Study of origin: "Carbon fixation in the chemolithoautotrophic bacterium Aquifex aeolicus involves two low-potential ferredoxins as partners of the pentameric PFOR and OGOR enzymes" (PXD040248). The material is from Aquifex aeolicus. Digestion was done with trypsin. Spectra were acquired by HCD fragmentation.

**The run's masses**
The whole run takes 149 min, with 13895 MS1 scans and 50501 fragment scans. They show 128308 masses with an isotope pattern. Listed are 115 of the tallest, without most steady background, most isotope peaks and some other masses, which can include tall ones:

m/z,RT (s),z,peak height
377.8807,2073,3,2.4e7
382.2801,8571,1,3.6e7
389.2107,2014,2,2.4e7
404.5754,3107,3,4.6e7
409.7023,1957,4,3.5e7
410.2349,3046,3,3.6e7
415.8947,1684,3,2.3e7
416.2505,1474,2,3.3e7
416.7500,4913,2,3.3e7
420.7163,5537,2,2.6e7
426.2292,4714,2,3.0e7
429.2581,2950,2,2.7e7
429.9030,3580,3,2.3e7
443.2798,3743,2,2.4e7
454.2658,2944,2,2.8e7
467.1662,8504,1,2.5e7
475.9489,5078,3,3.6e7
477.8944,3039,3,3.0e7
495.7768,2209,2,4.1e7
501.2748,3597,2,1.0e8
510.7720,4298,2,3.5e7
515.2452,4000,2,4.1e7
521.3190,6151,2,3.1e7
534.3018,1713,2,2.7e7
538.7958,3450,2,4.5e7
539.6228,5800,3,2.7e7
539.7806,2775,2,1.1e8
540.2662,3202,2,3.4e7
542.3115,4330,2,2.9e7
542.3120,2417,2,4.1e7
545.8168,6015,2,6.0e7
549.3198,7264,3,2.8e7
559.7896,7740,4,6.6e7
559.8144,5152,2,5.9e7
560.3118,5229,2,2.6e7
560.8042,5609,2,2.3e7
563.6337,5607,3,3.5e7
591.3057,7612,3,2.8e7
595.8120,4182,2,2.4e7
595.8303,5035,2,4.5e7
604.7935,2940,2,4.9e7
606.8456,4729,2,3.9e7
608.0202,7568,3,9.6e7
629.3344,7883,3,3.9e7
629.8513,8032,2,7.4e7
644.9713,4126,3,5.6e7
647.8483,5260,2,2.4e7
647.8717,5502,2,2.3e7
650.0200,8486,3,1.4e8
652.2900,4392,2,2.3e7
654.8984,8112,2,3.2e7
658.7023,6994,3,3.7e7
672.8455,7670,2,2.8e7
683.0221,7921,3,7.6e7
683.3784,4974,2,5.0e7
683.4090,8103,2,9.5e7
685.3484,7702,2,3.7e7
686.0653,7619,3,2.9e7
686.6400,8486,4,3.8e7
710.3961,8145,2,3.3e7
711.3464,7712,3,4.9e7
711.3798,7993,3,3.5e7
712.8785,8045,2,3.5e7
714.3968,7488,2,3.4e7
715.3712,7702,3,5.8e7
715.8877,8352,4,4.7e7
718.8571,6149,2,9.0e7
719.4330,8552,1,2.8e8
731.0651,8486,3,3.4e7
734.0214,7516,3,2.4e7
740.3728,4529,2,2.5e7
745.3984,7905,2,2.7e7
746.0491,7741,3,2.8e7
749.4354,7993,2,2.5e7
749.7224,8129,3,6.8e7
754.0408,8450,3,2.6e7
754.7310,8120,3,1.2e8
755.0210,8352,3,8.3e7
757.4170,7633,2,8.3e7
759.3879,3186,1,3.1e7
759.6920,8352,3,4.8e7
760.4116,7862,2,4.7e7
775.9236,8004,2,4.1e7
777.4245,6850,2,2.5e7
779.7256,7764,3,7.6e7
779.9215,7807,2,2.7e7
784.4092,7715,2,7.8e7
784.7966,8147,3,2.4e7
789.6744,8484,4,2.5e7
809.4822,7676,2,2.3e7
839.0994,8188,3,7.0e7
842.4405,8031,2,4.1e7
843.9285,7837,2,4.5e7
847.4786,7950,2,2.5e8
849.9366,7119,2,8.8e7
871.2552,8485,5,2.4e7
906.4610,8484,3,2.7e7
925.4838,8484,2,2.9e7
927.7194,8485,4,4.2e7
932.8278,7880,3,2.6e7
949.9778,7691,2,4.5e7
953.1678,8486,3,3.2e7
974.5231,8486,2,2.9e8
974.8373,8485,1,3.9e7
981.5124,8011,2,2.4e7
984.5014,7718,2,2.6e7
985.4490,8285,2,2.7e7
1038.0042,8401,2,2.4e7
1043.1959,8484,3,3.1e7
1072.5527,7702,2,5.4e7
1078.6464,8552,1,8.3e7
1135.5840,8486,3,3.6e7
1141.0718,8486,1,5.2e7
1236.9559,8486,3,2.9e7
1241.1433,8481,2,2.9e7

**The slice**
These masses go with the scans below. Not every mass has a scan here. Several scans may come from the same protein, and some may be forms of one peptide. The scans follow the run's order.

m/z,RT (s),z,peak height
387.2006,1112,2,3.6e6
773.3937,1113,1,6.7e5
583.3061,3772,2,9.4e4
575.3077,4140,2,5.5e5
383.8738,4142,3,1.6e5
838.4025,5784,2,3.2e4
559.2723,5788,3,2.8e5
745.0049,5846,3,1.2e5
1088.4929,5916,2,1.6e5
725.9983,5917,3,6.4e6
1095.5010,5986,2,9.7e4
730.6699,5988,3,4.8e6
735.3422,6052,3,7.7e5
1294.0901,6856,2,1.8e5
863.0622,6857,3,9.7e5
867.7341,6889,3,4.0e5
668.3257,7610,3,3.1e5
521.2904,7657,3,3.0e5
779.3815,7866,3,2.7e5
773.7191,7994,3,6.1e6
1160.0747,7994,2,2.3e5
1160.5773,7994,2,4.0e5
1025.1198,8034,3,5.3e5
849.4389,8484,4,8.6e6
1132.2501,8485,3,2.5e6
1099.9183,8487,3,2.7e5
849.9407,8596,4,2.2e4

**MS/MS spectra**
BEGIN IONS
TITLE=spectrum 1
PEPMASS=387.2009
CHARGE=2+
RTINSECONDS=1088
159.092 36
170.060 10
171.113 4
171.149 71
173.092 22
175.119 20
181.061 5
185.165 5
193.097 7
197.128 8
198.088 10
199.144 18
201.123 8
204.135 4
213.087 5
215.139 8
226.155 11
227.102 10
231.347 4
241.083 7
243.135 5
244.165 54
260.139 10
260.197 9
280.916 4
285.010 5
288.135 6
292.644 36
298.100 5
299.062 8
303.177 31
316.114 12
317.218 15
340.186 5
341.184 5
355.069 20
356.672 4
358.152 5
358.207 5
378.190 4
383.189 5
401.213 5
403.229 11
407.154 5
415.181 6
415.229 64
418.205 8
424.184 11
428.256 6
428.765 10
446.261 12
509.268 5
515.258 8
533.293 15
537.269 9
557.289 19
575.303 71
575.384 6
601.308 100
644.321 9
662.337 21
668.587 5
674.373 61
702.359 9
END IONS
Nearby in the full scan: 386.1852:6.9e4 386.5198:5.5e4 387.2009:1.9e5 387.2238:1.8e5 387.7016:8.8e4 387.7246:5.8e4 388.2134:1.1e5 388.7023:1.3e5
Leading candidate: ATWGNPK
Conf.: 0.99
Protein: Ferredoxin oxidoreductase beta subunit (forB1, O67255)
Assigned peaks:
  244.17 y2
  358.21 y3
  415.23 y4
  601.31 y5
  702.36 y6
  173.09 b2
  226.16 y2-H2O
  341.18 y3-NH3
  292.64 y5-NH3++
  378.19 precursor-H2O++
  358.15 int(WGN)
  159.09 Imm-W

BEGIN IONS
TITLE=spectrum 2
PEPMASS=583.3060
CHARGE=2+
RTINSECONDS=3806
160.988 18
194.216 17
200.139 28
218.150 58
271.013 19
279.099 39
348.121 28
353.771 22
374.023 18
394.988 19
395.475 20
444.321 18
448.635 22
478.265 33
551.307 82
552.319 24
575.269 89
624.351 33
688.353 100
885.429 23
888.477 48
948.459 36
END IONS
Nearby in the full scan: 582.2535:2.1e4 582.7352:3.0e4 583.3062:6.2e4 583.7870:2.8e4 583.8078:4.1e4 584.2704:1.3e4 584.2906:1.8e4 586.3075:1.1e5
Leading candidate: RGVM[Oxidation]DLPYAK
Conf.: 0.90
Protein: Ferredoxin oxidoreductase beta subunit (forB1, O67255)
Assigned peaks:
  218.15 y2
  478.27 y4
  575.27 b5
  688.35 b6
  948.46 b8
  200.14 y2-H2O
  888.48 y8-CH4SO
  624.35 b6-CH4SO
  551.31 precursor-CH4SO++

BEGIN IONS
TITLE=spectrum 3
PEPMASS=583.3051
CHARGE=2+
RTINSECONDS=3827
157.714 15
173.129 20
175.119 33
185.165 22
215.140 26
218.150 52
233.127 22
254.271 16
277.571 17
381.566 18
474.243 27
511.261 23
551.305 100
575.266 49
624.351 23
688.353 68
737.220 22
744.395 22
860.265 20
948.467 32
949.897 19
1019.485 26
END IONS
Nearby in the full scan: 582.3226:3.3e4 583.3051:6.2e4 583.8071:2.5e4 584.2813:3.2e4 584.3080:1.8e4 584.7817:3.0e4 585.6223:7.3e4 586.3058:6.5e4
The same precursor as scan 2 and at about the same time. Recurring here: that scan's b5, b6, b8 and y2.
Leading candidate: RGVM[Oxidation]DLPYAK
Conf.: 0.90
Protein: Ferredoxin oxidoreductase beta subunit (forB1, O67255)
Assigned peaks:
  218.15 y2
  575.27 b5
  688.35 b6
  948.47 b8
  1019.49 b9
  624.35 b6-CH4SO

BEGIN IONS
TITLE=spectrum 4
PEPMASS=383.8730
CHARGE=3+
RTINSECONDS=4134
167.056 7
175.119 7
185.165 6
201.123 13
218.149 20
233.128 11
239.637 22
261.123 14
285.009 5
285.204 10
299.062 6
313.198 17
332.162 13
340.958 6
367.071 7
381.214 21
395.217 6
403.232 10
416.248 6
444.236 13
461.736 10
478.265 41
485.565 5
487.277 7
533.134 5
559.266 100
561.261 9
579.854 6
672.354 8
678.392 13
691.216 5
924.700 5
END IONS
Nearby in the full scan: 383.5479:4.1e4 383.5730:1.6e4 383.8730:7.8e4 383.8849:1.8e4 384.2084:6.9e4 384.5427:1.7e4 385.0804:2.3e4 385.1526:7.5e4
Against scan 3, this peptide measures about 16.00 Da lighter. Shared peaks include that scan's y2. Shifted by that mass: that scan's b5 to 559.27, b6 to 672.35.
Leading candidate: RGVMDLPYAK
Conf.: 0.99
Protein: Ferredoxin oxidoreductase beta subunit (forB1, O67255)
Assigned peaks:
  218.15 y2
  381.21 y3
  478.27 y4
  239.64 y4++
  313.20 b3
  444.24 b4
  559.27 b5
  672.35 b6
  201.12 y2-NH3
  285.20 a3
  233.13 int(PY-CO)
  261.12 int(PY)
  332.16 int(PYA)

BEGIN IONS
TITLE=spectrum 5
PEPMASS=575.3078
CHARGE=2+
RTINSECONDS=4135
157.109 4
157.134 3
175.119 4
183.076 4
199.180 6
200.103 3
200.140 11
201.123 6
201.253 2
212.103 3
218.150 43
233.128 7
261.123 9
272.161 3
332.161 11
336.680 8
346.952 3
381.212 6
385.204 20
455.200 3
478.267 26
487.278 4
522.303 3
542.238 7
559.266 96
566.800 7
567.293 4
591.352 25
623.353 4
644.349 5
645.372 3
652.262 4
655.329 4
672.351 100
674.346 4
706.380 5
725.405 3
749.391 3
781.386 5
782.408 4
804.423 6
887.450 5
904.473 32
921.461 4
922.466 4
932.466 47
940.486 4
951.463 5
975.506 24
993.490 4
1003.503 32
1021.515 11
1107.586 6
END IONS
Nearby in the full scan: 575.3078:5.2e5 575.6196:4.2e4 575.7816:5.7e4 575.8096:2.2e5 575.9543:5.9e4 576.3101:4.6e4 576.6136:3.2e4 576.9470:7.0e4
Same neutral mass as scan 4, in a different charge state and at about the same time. The peaks in common include scan 4's b5, b6, y2, y3 and y4.
Leading candidate: RGVMDLPYAK
Conf.: 0.99
Protein: Ferredoxin oxidoreductase beta subunit (forB1, O67255)
Assigned peaks:
  218.15 y2
  381.21 y3
  478.27 y4
  591.35 y5
  706.38 y6
  559.27 b5
  672.35 b6
  336.68 b6++
  385.20 b7++
  932.47 b8
  1003.50 b9
  200.14 y2-H2O
  201.12 y2-NH3
  975.51 y9-H2O
  542.24 b5-NH3
  655.33 b6-NH3
  904.47 a8
  566.80 precursor-NH3++
  233.13 int(PY-CO)
  261.12 int(PY)
  332.16 int(PYA)

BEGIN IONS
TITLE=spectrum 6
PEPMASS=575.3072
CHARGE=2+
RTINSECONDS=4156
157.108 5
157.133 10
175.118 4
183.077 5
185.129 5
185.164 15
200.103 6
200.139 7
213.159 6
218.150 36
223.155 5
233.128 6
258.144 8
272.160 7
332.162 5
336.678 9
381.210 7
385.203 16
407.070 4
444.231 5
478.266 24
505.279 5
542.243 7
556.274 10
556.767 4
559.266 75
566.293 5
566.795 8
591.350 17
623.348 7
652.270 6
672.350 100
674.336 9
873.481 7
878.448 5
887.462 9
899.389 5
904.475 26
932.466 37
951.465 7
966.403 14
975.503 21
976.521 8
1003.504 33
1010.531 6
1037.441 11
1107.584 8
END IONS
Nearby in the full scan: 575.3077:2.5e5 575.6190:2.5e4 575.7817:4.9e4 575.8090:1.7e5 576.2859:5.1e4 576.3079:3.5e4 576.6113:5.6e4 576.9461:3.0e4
The same precursor as scan 5 and at about the same time. The peaks in common include scan 5's b6++, b7++, b8, b9, y2, y3, y4 and y5.
Leading candidate: RGVMDLPYAK
Conf.: 0.99
Protein: Ferredoxin oxidoreductase beta subunit (forB1, O67255)
Assigned peaks:
  218.15 y2
  381.21 y3
  478.27 y4
  591.35 y5
  559.27 b5
  672.35 b6
  336.68 b6++
  385.20 b7++
  932.47 b8
  1003.50 b9
  200.14 y2-H2O
  975.50 y9-H2O
  542.24 b5-NH3
  904.48 a8
  566.80 precursor-NH3++
  332.16 int(PYA)

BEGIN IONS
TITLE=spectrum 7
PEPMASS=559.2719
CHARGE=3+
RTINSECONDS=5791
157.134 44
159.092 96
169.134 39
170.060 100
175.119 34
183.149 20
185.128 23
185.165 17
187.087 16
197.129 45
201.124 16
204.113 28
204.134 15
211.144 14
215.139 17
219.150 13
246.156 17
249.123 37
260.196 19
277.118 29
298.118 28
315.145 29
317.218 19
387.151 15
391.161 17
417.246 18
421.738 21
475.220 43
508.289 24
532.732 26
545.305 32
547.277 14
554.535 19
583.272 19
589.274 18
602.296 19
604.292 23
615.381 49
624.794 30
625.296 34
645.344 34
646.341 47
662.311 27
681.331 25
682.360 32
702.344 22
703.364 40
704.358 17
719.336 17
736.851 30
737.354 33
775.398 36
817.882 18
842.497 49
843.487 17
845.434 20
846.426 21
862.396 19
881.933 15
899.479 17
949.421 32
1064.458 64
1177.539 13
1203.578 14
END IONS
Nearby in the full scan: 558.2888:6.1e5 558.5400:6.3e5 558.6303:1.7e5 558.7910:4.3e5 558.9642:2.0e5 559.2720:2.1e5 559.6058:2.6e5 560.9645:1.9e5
Leading candidate: WQLAIDSGC[Carbamidomethyl]HYVAR
Conf.: 0.99
Protein: Ferredoxin oxidoreductase beta subunit (forB1, O67255)
Assigned peaks:
  175.12 y1
  246.16 y2
  508.29 y4
  645.34 y5
  862.40 y7
  949.42 y8
  475.22 y8++
  1064.46 y9
  532.73 y9++
  1177.54 y10
  589.27 y10++
  624.79 y11++
  681.33 y12++
  315.15 b2
  736.85 y13-NH3++
  298.12 b2-NH3
  159.09 Imm-W
  625.30 y11++ 13C
  737.35 y13-NH3++ 13C

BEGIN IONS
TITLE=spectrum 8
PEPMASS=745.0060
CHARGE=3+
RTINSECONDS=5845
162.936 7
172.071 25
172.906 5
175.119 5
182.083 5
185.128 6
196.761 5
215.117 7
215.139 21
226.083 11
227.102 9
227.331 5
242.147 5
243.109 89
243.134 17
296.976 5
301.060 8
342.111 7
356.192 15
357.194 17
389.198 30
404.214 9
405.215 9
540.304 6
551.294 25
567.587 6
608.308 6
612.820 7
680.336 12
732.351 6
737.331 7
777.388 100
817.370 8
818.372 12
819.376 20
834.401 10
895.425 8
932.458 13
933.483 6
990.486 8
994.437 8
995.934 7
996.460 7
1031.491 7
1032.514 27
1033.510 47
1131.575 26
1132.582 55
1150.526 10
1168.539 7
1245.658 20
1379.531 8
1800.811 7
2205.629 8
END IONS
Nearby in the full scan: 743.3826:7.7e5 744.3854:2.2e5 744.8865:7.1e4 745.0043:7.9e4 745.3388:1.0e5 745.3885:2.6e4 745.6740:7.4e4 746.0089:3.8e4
Leading candidate: ELIEEH[Carbamidomethyl]SLC[Carbamidomethyl]AGC[Carbamidomethyl]PESAAFR
Conf.: 0.15
Not ruled out: ELIEE[Carbamidomethyl]HSLC[Carbamidomethyl]AGC[Carbamidomethyl]PESAAFR, probability 0.10; ELIE[Carbamidomethyl]EHSLC[Carbamidomethyl]AGC[Carbamidomethyl]PESAAFR, probability 0.10; other, probability 0.65
Same sequence; the site is what is uncertain.
Protein: Ferredoxin oxidoreductase beta subunit (forB1, O67255), if the peptide is right
Assigned peaks (best match):
  175.12 y1
  551.29 y5
  680.34 y6
  777.39 y7
  389.20 y7++
  994.44 y9
  995.93 y17++
  243.13 b2
  1168.54 b9
  990.49 b8-H2O
  1150.53 b9-H2O
  215.14 a2

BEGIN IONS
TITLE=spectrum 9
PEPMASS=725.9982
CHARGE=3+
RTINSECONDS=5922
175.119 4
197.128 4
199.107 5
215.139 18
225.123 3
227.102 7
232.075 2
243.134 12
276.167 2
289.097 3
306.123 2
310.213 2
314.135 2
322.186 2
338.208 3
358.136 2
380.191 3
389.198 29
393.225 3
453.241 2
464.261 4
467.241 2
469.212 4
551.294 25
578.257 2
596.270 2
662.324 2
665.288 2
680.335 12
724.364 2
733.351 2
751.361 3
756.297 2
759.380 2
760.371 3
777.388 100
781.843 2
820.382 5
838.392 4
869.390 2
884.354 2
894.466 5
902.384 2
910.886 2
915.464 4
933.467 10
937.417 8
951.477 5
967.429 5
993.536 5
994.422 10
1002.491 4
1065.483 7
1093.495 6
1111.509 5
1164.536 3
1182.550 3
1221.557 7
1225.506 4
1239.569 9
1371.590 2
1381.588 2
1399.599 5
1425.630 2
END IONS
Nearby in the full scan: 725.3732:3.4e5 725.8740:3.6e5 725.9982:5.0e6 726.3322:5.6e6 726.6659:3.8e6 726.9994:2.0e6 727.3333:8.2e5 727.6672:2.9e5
Leading candidate: ELIEEHSLC[Carbamidomethyl]AGC[Carbamidomethyl]PESAAFR
Conf.: 0.99
Protein: Ferredoxin oxidoreductase beta subunit (forB1, O67255)
Assigned peaks:
  175.12 y1
  322.19 y2
  393.23 y3
  464.26 y4
  551.29 y5
  680.34 y6
  777.39 y7
  389.20 y7++
  937.42 y8
  469.21 y8++
  1065.48 y10
  1225.51 y11
  1425.63 y13
  781.84 y14++
  910.89 y16++
  967.43 y17++
  243.13 b2
  751.36 b6
  838.39 b7
  951.48 b8
  1111.51 b9
  1182.55 b10
  1239.57 b11
  1399.60 b12
  662.32 y6-H2O
  759.38 y7-H2O
  380.19 y7-H2O++
  225.12 b2-H2O
  338.21 b3-H2O
  733.35 b6-H2O
  820.38 b7-H2O
  933.47 b8-H2O
  1093.50 b9-H2O
  1164.54 b10-H2O
  1221.56 b11-H2O
  1381.59 b12-H2O
  215.14 a2
  199.11 int(PE-CO)
  227.10 int(PE)
  232.08 int(C[Carbamidomethyl]A)
  289.10 int(C[Carbamidomethyl]AG)
  314.14 int(PES)

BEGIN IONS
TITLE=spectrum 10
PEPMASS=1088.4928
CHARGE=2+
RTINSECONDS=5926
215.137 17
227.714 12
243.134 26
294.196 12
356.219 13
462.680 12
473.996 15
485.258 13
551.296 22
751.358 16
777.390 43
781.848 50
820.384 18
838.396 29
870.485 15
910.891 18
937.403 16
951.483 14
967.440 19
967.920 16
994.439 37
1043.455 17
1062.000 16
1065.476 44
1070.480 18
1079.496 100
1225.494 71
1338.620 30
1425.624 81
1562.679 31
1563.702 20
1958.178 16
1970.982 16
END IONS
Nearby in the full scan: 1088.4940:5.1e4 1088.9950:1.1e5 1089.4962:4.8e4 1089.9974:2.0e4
The same neutral mass as scan 9, at another charge and at about the same time. Recurring here: that scan's y7, y8, y10, y11, y13, y14++, y16++ and y17++.
Leading candidate: ELIEEHSLC[Carbamidomethyl]AGC[Carbamidomethyl]PESAAFR
Conf.: 0.99
Protein: Ferredoxin oxidoreductase beta subunit (forB1, O67255)
Assigned peaks:
  551.30 y5
  777.39 y7
  937.40 y8
  994.44 y9
  1065.48 y10
  1225.49 y11
  1425.62 y13
  1562.68 y14
  781.85 y14++
  910.89 y16++
  967.44 y17++
  243.13 b2
  356.22 b3
  485.26 b4
  751.36 b6
  838.40 b7
  951.48 b8
  820.38 b7-H2O
  215.14 a2
  1079.50 precursor-H2O++

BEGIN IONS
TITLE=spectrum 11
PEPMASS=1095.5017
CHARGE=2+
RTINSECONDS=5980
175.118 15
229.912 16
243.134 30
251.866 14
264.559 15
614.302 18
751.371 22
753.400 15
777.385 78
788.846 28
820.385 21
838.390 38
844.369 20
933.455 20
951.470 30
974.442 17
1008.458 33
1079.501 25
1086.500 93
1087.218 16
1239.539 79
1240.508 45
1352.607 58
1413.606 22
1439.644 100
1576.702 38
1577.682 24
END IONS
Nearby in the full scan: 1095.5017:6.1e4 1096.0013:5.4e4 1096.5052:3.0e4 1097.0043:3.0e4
Against scan 9, this peptide measures about 14.02 Da heavier. The peaks in common include that scan's b2, b6, b7, b8, y1 and y7. Shifted by that mass, divided by the ion's charge: scan 9's b12 to 1413.61, y10 to 1079.50, y11 to 1239.54, y13 to 1439.64, y14++ to 788.85.
Leading candidate: ELIEEHSLC[Carbamidomethyl]AGC[Propionamide]PESAAFR
Conf.: 0.75
Not ruled out: other, probability 0.25
Protein: Ferredoxin oxidoreductase beta subunit (forB1, O67255), if the peptide is right
Assigned peaks:
  175.12 y1
  777.39 y7
  1008.46 y9
  1079.50 y10
  1239.54 y11
  1352.61 y12
  1439.64 y13
  1576.70 y14
  788.85 y14++
  974.44 y17++
  243.13 b2
  614.30 b5
  751.37 b6
  838.39 b7
  951.47 b8
  1413.61 b12
  844.37 y15-H2O++
  820.39 b7-H2O
  933.46 b8-H2O
  1086.50 precursor-H2O++

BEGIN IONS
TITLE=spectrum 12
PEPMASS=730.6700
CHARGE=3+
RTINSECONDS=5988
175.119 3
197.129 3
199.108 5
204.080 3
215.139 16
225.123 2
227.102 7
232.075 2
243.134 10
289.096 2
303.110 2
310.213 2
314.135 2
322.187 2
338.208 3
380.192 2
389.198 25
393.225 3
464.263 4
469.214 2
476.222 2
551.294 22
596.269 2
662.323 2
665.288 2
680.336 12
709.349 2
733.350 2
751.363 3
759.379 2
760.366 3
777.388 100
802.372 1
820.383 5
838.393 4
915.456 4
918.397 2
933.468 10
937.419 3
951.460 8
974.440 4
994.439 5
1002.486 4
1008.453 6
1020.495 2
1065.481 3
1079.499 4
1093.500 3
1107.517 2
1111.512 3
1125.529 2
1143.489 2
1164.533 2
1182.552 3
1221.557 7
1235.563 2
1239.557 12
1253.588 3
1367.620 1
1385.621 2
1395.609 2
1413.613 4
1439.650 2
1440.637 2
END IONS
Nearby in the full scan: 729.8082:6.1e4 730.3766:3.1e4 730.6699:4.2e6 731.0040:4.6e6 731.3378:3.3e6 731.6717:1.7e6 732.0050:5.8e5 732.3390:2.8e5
Compared with scan 9, the neutral mass is about 14.02 Da heavier. The peaks in common include scan 9's y4, y5, y6, y7, y7++, y8, y8++ and y10. Moved by the same mass, divided by the ion's charge: scan 9's b9 to 1125.53, b11 to 1253.59, b12 to 1413.61, y13 to 1439.65, y17++ to 974.44.
Leading candidate: ELIEEHSLC[Propionamide]AGC[Carbamidomethyl]PESAAFR
Conf.: 0.75
Not ruled out: other, probability 0.25
Protein: Ferredoxin oxidoreductase beta subunit (forB1, O67255), if the peptide is right
Assigned peaks:
  175.12 y1
  322.19 y2
  393.23 y3
  464.26 y4
  551.29 y5
  680.34 y6
  777.39 y7
  389.20 y7++
  937.42 y8
  469.21 y8++
  994.44 y9
  1065.48 y10
  1439.65 y13
  974.44 y17++
  243.13 b2
  751.36 b6
  838.39 b7
  1125.53 b9
  1253.59 b11
  1413.61 b12
  1008.45 b18++
  662.32 y6-H2O
  759.38 y7-H2O
  760.37 y7-NH3
  380.19 y7-H2O++
  225.12 b2-H2O
  338.21 b3-H2O
  733.35 b6-H2O
  820.38 b7-H2O
  933.47 b8-H2O
  1107.52 b9-H2O
  1235.56 b11-H2O
  1395.61 b12-H2O
  215.14 a2
  1385.62 a12
  199.11 int(PE-CO)
  227.10 int(PE)
  289.10 int(AGC[Carbamidomethyl])
  303.11 int(C[Propionamide]AG)
  314.14 int(PES)

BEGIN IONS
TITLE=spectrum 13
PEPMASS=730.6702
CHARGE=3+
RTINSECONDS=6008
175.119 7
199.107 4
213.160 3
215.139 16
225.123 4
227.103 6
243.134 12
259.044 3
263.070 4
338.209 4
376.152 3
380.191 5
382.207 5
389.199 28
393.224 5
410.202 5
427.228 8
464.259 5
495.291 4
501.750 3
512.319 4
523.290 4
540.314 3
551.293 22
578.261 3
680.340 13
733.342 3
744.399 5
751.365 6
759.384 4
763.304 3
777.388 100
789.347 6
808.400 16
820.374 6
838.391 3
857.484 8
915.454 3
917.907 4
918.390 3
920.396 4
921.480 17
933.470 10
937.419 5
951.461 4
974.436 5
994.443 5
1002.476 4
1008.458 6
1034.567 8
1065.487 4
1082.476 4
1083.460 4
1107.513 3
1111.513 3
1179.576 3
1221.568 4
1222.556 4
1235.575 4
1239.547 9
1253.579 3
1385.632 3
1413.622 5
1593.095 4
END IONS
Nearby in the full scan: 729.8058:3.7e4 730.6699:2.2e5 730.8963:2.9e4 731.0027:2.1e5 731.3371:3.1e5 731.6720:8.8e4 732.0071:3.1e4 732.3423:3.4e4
Relative to scan 9, the neutral mass is about 14.02 Da heavier. The peaks in common include scan 9's y3, y4, y5, y6, y7, y7++, y8 and y10. Shifted by that mass, divided by the ion's charge: scan 9's b11 to 1253.58, b12 to 1413.62, y11 to 1239.55, y16++ to 917.91, y17++ to 974.44.
Leading candidate: ELIEEHSLC[Propionamide]AGC[Carbamidomethyl]PESAAFR
Conf.: 0.90
Protein: Ferredoxin oxidoreductase beta subunit (forB1, O67255)
Assigned peaks:
  175.12 y1
  393.22 y3
  464.26 y4
  551.29 y5
  680.34 y6
  777.39 y7
  389.20 y7++
  937.42 y8
  994.44 y9
  1065.49 y10
  1239.55 y11
  917.91 y16++
  974.44 y17++
  243.13 b2
  751.37 b6
  838.39 b7
  951.46 b8
  1253.58 b11
  1413.62 b12
  820.37 b14++
  1008.46 b18++
  759.38 y7-H2O
  380.19 y7-H2O++
  920.40 y8-NH3
  225.12 b2-H2O
  338.21 b3-H2O
  733.34 b6-H2O
  933.47 b8-H2O
  1107.51 b9-H2O
  1235.58 b11-H2O
  215.14 a2
  199.11 int(PE-CO)
  227.10 int(PE)

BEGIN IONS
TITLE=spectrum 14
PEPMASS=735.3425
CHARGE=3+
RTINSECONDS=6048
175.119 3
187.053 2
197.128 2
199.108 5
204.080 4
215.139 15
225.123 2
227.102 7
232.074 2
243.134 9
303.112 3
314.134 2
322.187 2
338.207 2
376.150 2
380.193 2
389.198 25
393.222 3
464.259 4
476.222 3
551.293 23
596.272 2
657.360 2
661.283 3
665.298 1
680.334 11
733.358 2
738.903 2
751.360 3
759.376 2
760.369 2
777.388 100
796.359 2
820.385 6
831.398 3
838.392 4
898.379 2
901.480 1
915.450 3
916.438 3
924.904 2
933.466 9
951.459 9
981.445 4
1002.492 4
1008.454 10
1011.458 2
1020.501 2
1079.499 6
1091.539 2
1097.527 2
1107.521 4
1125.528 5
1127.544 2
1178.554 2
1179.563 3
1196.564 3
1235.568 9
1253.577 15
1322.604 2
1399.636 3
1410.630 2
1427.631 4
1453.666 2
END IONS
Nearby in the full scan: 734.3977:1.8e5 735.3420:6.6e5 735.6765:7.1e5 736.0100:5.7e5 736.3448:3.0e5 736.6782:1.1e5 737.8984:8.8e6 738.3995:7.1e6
Leading candidate: ELVEEHSLC[Carbamidomethyl]AGC[Carbamidomethyl]PESLAFR
Conf.: 0.65
Not ruled out: other, probability 0.35
Protein: a variant or close relative of Ferredoxin oxidoreductase beta subunit (forB1, O67255), if the peptide is right
Assigned peaks:
  175.12 y1
  322.19 y2
  393.22 y3
  1107.52 y10
  981.45 y17++
  243.13 b2
  225.12 b2-H2O
  215.14 a2

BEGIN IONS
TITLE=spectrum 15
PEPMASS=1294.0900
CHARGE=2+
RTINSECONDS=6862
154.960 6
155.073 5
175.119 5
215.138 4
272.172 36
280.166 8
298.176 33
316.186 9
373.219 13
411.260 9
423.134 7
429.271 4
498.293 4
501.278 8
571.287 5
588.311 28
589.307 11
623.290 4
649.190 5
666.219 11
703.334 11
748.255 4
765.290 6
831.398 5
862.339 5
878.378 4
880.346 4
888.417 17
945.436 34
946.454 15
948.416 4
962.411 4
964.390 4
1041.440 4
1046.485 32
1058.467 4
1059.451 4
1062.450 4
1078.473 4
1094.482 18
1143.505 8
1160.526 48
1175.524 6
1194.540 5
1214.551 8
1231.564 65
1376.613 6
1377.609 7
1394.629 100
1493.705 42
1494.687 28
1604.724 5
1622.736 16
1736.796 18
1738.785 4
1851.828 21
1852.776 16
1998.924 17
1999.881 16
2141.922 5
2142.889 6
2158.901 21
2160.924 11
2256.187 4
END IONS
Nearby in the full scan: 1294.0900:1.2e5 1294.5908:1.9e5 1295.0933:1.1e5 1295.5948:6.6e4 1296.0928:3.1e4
Leading candidate: ITTIC[Carbamidomethyl]FDNEVYANTGGQDSGATPR
Conf.: 0.99
Protein: Ferredoxin oxidoreductase beta subunit (forB1, O67255)
Assigned peaks:
  175.12 y1
  272.17 y2
  373.22 y3
  501.28 y5
  588.31 y6
  703.33 y7
  831.40 y8
  888.42 y9
  945.44 y10
  1046.49 y11
  1160.53 y12
  1231.56 y13
  1394.63 y14
  1493.71 y15
  1622.74 y16
  1736.80 y17
  1851.83 y18
  2158.90 y20
  215.14 b2
  316.19 b3
  429.27 b4
  589.31 b5
  1094.48 b9
  1999.88 b18
  1143.51 y12-NH3
  1214.55 y13-NH3
  1376.61 y14-H2O
  1377.61 y14-NH3
  1604.72 y16-H2O
  298.18 b3-H2O
  411.26 b4-H2O
  571.29 b5-H2O
  948.42 b8-NH3
  1175.52 b10-H2O
  1738.79 b16-H2O
  423.13 int(C[Carbamidomethyl]FD)

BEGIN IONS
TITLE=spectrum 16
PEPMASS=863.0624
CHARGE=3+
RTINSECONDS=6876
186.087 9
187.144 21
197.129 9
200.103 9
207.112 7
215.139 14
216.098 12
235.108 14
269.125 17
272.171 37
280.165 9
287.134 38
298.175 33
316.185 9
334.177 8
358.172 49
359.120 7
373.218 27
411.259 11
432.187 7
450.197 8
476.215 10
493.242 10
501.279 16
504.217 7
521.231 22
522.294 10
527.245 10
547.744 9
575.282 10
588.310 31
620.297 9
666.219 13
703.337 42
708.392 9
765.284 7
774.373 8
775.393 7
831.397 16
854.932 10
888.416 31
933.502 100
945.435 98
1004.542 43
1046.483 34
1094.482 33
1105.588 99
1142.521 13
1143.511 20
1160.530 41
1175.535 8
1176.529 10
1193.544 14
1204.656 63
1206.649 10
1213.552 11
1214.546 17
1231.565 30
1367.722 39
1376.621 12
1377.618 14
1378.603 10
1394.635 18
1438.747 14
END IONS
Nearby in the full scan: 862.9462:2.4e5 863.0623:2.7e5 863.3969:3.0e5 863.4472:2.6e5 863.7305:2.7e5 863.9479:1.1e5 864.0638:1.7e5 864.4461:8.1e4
The same neutral mass as scan 15, at another charge and at about the same time. The peaks in common include scan 15's y7, y8, y9, y10, y11, y12, y13 and y14.
Leading candidate: ITTIC[Carbamidomethyl]FDNEVYANTGGQDSGATPR
Conf.: 0.99
Protein: Ferredoxin oxidoreductase beta subunit (forB1, O67255)
Assigned peaks:
  272.17 y2
  373.22 y3
  501.28 y5
  588.31 y6
  703.34 y7
  831.40 y8
  888.42 y9
  945.44 y10
  1046.48 y11
  1160.53 y12
  1231.57 y13
  1394.64 y14
  215.14 b2
  316.19 b3
  1094.48 b9
  1193.54 b10
  1142.52 y12-H2O
  1143.51 y12-NH3
  1213.55 y13-H2O
  1214.55 y13-NH3
  1376.62 y14-H2O
  1377.62 y14-NH3
  197.13 b2-H2O
  298.18 b3-H2O
  411.26 b4-H2O
  1175.54 b10-H2O
  1176.53 b10-NH3
  187.14 a2
  186.09 int(AN)
  207.11 int(YA-CO)
  216.10 int(NT)
  235.11 int(YA)
  334.18 int(VYA)
  359.12 int(DNE)
  450.20 int(YANT)
  476.22 int(TTIC[Carbamidomethyl])
Likely also present: ASQAYVTAPQSVDLFK (2+, m/z 862.95): b3 287.13, b4 358.17, b5 521.23, y4 522.29, y6 708.39, y8 933.50, y9 1004.54, y10 1105.59, y11 1204.66, y12 1367.72, y13 1438.75

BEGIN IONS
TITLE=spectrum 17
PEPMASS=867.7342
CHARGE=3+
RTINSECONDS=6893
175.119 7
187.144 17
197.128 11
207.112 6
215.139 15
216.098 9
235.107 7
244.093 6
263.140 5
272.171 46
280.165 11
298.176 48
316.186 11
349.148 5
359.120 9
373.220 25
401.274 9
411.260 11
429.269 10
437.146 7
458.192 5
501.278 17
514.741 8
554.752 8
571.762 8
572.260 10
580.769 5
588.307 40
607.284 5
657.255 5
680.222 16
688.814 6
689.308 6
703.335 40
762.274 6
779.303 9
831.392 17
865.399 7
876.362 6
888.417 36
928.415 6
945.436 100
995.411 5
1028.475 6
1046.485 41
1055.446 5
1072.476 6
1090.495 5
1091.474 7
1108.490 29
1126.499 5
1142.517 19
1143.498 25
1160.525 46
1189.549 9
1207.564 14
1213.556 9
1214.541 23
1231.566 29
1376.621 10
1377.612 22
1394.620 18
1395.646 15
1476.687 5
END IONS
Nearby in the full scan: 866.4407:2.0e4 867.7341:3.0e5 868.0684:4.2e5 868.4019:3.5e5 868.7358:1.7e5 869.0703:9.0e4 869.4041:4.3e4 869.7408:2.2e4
Leading candidate: unassigned

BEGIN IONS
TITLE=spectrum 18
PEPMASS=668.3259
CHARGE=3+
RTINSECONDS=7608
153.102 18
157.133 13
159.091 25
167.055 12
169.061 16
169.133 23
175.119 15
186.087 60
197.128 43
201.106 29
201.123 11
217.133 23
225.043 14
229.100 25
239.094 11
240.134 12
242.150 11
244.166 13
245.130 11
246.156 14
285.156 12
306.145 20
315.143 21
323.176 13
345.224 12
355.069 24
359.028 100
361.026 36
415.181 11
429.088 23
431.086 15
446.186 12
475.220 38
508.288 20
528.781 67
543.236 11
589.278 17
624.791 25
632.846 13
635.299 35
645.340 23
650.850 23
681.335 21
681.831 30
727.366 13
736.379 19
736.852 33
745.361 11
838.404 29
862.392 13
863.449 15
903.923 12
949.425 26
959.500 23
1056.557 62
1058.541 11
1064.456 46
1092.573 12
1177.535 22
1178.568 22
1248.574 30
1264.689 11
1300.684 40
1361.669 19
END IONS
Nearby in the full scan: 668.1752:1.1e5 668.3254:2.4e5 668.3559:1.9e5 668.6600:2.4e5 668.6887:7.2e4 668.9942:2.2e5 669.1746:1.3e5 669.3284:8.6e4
Relative to scan 7, the neutral mass is about 327.16 Da heavier. The peaks in common include scan 7's y7, y8, y8++, y9, y10, y10++, y11++ and y12++.
Leading candidate: VPMWQLAIDSGC[Carbamidomethyl]HYVAR
Conf.: 0.99
Protein: Ferredoxin oxidoreductase beta subunit (forB1, O67255)
Assigned peaks:
  175.12 y1
  246.16 y2
  345.22 y3
  508.29 y4
  645.34 y5
  323.18 y5++
  862.39 y7
  949.43 y8
  475.22 y8++
  1064.46 y9
  1177.54 y10
  589.28 y10++
  1248.57 y11
  624.79 y11++
  1361.67 y12
  681.34 y12++
  745.36 y13++
  838.40 y14++
  903.92 y15++
  635.30 y16+++
  197.13 b2
  736.85 y13-NH3++
  169.13 a2
  415.18 int(PMW)
  446.19 int(MWQ)
  543.24 int(PMWQ)
  159.09 Imm-W
  681.83 y12++ 13C

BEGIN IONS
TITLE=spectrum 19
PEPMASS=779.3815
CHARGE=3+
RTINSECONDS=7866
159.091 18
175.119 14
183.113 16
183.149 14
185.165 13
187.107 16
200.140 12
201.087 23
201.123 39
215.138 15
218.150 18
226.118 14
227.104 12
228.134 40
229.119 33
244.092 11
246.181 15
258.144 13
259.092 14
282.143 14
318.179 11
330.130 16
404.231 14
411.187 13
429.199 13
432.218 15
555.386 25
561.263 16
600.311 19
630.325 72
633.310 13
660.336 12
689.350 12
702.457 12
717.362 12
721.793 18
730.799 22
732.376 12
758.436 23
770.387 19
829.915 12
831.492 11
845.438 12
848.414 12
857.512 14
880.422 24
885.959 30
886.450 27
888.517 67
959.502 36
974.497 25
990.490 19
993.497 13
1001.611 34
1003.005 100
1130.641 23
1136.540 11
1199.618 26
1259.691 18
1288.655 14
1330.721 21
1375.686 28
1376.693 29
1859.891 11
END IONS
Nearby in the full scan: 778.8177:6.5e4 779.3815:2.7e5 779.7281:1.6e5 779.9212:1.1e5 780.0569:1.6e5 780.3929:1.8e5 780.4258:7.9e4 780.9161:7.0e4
Leading candidate: INEDLKEFM[Oxidation]PQEIVDLEEK picked at isotope +1
Conf.: 0.55
Not ruled out: IN[Deamidated]EDLKEFM[Oxidation]PQEIVDLEEK, probability 0.20; other, probability 0.25
The 1 Da shift has two readings: isotope or deamidation.
Protein: Ferredoxin oxidoreductase beta subunit (forB1, O67255), if the peptide is right
Assigned peaks (best match):
  633.31 y5
  732.38 y6
  974.50 y8
  1199.62 y10
  600.31 y10++
  228.13 b2
  1136.54 b9
  258.14 y2-H2O
  200.14 a2

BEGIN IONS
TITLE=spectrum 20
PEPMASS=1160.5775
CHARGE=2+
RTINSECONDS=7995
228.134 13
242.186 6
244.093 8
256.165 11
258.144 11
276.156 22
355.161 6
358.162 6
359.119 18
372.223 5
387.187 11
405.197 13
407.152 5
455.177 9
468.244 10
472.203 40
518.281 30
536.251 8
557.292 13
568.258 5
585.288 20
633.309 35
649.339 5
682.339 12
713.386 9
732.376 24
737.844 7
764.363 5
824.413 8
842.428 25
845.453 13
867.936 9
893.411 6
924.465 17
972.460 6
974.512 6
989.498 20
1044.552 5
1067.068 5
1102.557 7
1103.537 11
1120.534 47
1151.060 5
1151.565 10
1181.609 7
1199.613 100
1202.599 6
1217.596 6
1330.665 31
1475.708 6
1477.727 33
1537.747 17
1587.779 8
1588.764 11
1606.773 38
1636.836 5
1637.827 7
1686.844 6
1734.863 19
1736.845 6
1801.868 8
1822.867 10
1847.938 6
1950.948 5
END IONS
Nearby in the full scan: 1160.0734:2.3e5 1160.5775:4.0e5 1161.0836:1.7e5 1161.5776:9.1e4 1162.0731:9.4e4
Leading candidate: INEDLKEFMPQEIVDLEEK picked at isotope +1
Conf.: 0.99
Protein: Ferredoxin oxidoreductase beta subunit (forB1, O67255)
Assigned peaks:
  276.16 y2
  405.20 y3
  518.28 y4
  633.31 y5
  732.38 y6
  845.45 y7
  974.51 y8
  1102.56 y9
  1199.61 y10
  1330.67 y11
  1477.73 y12
  1606.77 y13
  1734.86 y14
  867.94 y14++
  1847.94 y15
  924.47 y15++
  1103.54 y18++
  228.13 b2
  472.20 b4
  585.29 b5
  713.39 b6
  842.43 b7
  989.50 b8
  1120.53 b9
  1217.60 b10
  737.84 b12++
  1587.78 b13
  1686.84 b14
  1801.87 b15
  258.14 y2-H2O
  387.19 y3-H2O
  1181.61 y10-H2O
  1588.76 y13-H2O
  455.18 b4-NH3
  568.26 b5-NH3
  824.41 b7-H2O
  972.46 b8-NH3
  557.29 a5
  1151.06 precursor-H2O++
  1151.57 precursor-NH3++
  242.19 int(LK)
  244.09 int(NE)
  355.16 int(PQE)
  358.16 int(EDL)
  359.12 int(NED)
  468.24 int(PQEI)
  536.25 int(KEFM)
  682.34 int(PQEIVD)

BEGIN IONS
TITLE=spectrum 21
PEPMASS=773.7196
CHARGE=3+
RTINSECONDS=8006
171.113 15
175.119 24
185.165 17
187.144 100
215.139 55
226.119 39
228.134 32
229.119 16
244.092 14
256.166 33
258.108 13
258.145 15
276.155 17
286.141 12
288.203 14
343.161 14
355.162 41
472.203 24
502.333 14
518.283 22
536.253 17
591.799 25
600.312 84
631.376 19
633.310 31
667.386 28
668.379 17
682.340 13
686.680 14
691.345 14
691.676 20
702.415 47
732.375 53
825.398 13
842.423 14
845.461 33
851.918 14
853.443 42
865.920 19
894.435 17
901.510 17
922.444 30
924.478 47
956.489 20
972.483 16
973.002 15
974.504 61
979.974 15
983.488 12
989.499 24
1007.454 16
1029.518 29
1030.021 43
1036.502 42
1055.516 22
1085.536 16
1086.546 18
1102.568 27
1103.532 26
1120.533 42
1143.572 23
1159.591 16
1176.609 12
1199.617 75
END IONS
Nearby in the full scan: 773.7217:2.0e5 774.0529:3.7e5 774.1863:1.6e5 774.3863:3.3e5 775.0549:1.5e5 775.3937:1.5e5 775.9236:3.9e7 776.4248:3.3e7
Leading candidate: INEDLKEFMPQEIVDLEEK
Conf.: 0.99
Protein: Ferredoxin oxidoreductase beta subunit (forB1, O67255)
Assigned peaks:
  276.16 y2
  518.28 y4
  633.31 y5
  732.38 y6
  845.46 y7
  974.50 y8
  1102.57 y9
  1199.62 y10
  600.31 y10++
  924.48 y15++
  1103.53 y18++
  228.13 b2
  472.20 b4
  842.42 b7
  989.50 b8
  1120.53 b9
  258.15 y2-H2O
  956.49 y8-H2O
  1085.54 y9-NH3
  591.80 y10-NH3++
  825.40 b7-NH3
  226.12 int(PQ)
  229.12 int(DL)
  244.09 int(NE)
  258.11 int(QE)
  355.16 int(PQE)
  536.25 int(KEFM)
  682.34 int(PQEIVD)
  1086.55 y9-NH3 13C

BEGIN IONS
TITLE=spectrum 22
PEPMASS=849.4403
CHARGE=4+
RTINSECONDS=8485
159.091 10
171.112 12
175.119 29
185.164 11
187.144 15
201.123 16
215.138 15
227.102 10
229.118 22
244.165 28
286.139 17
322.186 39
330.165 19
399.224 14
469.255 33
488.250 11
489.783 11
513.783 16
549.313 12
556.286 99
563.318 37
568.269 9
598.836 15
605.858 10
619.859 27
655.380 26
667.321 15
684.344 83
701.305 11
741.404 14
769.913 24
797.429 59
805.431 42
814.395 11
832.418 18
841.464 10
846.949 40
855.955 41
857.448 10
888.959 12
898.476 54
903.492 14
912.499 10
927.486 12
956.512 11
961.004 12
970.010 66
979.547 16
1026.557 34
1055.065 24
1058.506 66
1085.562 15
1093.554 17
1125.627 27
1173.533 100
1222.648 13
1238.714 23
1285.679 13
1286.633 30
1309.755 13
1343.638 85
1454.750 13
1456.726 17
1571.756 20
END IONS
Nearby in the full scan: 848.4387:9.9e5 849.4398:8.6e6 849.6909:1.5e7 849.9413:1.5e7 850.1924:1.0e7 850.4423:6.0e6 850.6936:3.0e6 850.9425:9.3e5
Leading candidate: FPDKPKDVVVIAGDGATIDIGLDC[Carbamidomethyl]TLQSFFR
Conf.: 0.99
Protein: Ferredoxin oxidoreductase beta subunit (forB1, O67255)
Assigned peaks:
  175.12 y1
  322.19 y2
  469.26 y3
  556.29 y4
  684.34 y5
  797.43 y6
  898.48 y7
  1058.51 y8
  1173.53 y9
  1343.64 y11
  1456.73 y12
  1571.76 y13
  488.25 b4
  927.49 b8
  1026.56 b9
  513.78 b9++
  1125.63 b10
  563.32 b10++
  1238.71 b11
  619.86 b11++
  1309.76 b12
  655.38 b12++
  741.40 b14++
  769.91 b15++
  805.43 b16++
  855.96 b17++
  912.50 b18++
  970.01 b19++
  1055.07 b21++
  667.32 y5-NH3
  846.95 b17-H2O++
  903.49 b18-H2O++
  961.00 b19-H2O++
  1454.75 b28-H2O++
  171.11 int(IG)
  187.14 int(TI-CO)
  201.12 int(ID-CO)
  215.14 int(TI)
  229.12 int(ID)
  286.14 int(DIG)
  330.17 int(TID)
  399.22 int(IDIG)

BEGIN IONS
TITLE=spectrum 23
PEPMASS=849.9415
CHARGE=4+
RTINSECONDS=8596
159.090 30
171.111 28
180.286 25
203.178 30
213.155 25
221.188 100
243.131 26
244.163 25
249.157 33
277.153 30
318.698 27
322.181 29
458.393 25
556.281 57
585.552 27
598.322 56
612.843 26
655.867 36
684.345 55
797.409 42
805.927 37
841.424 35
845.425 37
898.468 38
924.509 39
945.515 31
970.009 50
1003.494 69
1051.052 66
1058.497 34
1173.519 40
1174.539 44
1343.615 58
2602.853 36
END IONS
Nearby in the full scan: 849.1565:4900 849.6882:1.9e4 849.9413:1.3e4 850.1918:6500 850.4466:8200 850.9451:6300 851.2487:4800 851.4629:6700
Leading candidate: FPDKPKDVVVIAGDGATIDIGLDC[Carbamidomethyl]TLQSFFR picked at isotope +2
Conf.: 0.90
Protein: Ferredoxin oxidoreductase beta subunit (forB1, O67255)
Assigned peaks:
  322.18 y2
  556.28 y4
  684.35 y5
  797.41 y6
  898.47 y7
  1058.50 y8
  1173.52 y9
  1343.62 y11
  970.01 b19++

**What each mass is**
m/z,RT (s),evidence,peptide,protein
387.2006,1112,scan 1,ATWGNPK,forB1
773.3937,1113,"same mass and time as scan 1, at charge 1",ATWGNPK,forB1
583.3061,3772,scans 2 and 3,RGVM[Oxidation]DLPYAK,forB1
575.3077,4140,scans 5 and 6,RGVMDLPYAK,forB1
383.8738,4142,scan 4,RGVMDLPYAK,forB1
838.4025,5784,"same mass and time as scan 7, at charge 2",WQLAIDSGC[Carbamidomethyl]HYVAR,forB1
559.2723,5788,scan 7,WQLAIDSGC[Carbamidomethyl]HYVAR,forB1
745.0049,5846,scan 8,ELIEEH[Carbamidomethyl]SLC[Carbamidomethyl]AGC[Carbamidomethyl]PESAAFR (only a guess),"forB1, if the peptide is right"
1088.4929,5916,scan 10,ELIEEHSLC[Carbamidomethyl]AGC[Carbamidomethyl]PESAAFR,forB1
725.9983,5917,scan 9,ELIEEHSLC[Carbamidomethyl]AGC[Carbamidomethyl]PESAAFR,forB1
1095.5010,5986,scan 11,ELIEEHSLC[Carbamidomethyl]AGC[Propionamide]PESAAFR (uncertain),"forB1, if the peptide is right"
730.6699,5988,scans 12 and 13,ELIEEHSLC[Propionamide]AGC[Carbamidomethyl]PESAAFR,forB1
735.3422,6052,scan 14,ELVEEHSLC[Carbamidomethyl]AGC[Carbamidomethyl]PESLAFR (uncertain),"a variant or close relative of forB1, if the peptide is right"
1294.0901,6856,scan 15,ITTIC[Carbamidomethyl]FDNEVYANTGGQDSGATPR,forB1
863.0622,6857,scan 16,ITTIC[Carbamidomethyl]FDNEVYANTGGQDSGATPR,forB1
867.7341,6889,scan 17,unassigned,-
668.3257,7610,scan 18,VPMWQLAIDSGC[Carbamidomethyl]HYVAR,forB1
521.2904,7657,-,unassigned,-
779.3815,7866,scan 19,INEDLKEFM[Oxidation]PQEIVDLEEK picked at isotope +1 (uncertain),"forB1, if the peptide is right"
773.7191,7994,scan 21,INEDLKEFMPQEIVDLEEK,forB1
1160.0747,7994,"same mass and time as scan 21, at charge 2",INEDLKEFMPQEIVDLEEK,forB1
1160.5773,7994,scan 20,INEDLKEFMPQEIVDLEEK picked at isotope +1,forB1
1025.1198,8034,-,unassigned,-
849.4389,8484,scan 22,FPDKPKDVVVIAGDGATIDIGLDC[Carbamidomethyl]TLQSFFR,forB1
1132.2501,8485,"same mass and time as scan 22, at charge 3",FPDKPKDVVVIAGDGATIDIGLDC[Carbamidomethyl]TLQSFFR,forB1
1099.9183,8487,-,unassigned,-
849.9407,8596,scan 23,FPDKPKDVVVIAGDGATIDIGLDC[Carbamidomethyl]TLQSFFR picked at isotope +2,forB1

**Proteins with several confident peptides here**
- Scans 1, 2, 3, 4, 5, 6, 7, 9, 10, 13, 15, 16, 18, 20, 21, 22 and 23: 8 peptides of Ferredoxin oxidoreductase beta subunit (forB1, O67255). These scans cover residues 8-62, 117-147, 151-174 and 190-206 of its 286 residues. Scans 8, 11, 12, 14 and 19 may belong here too.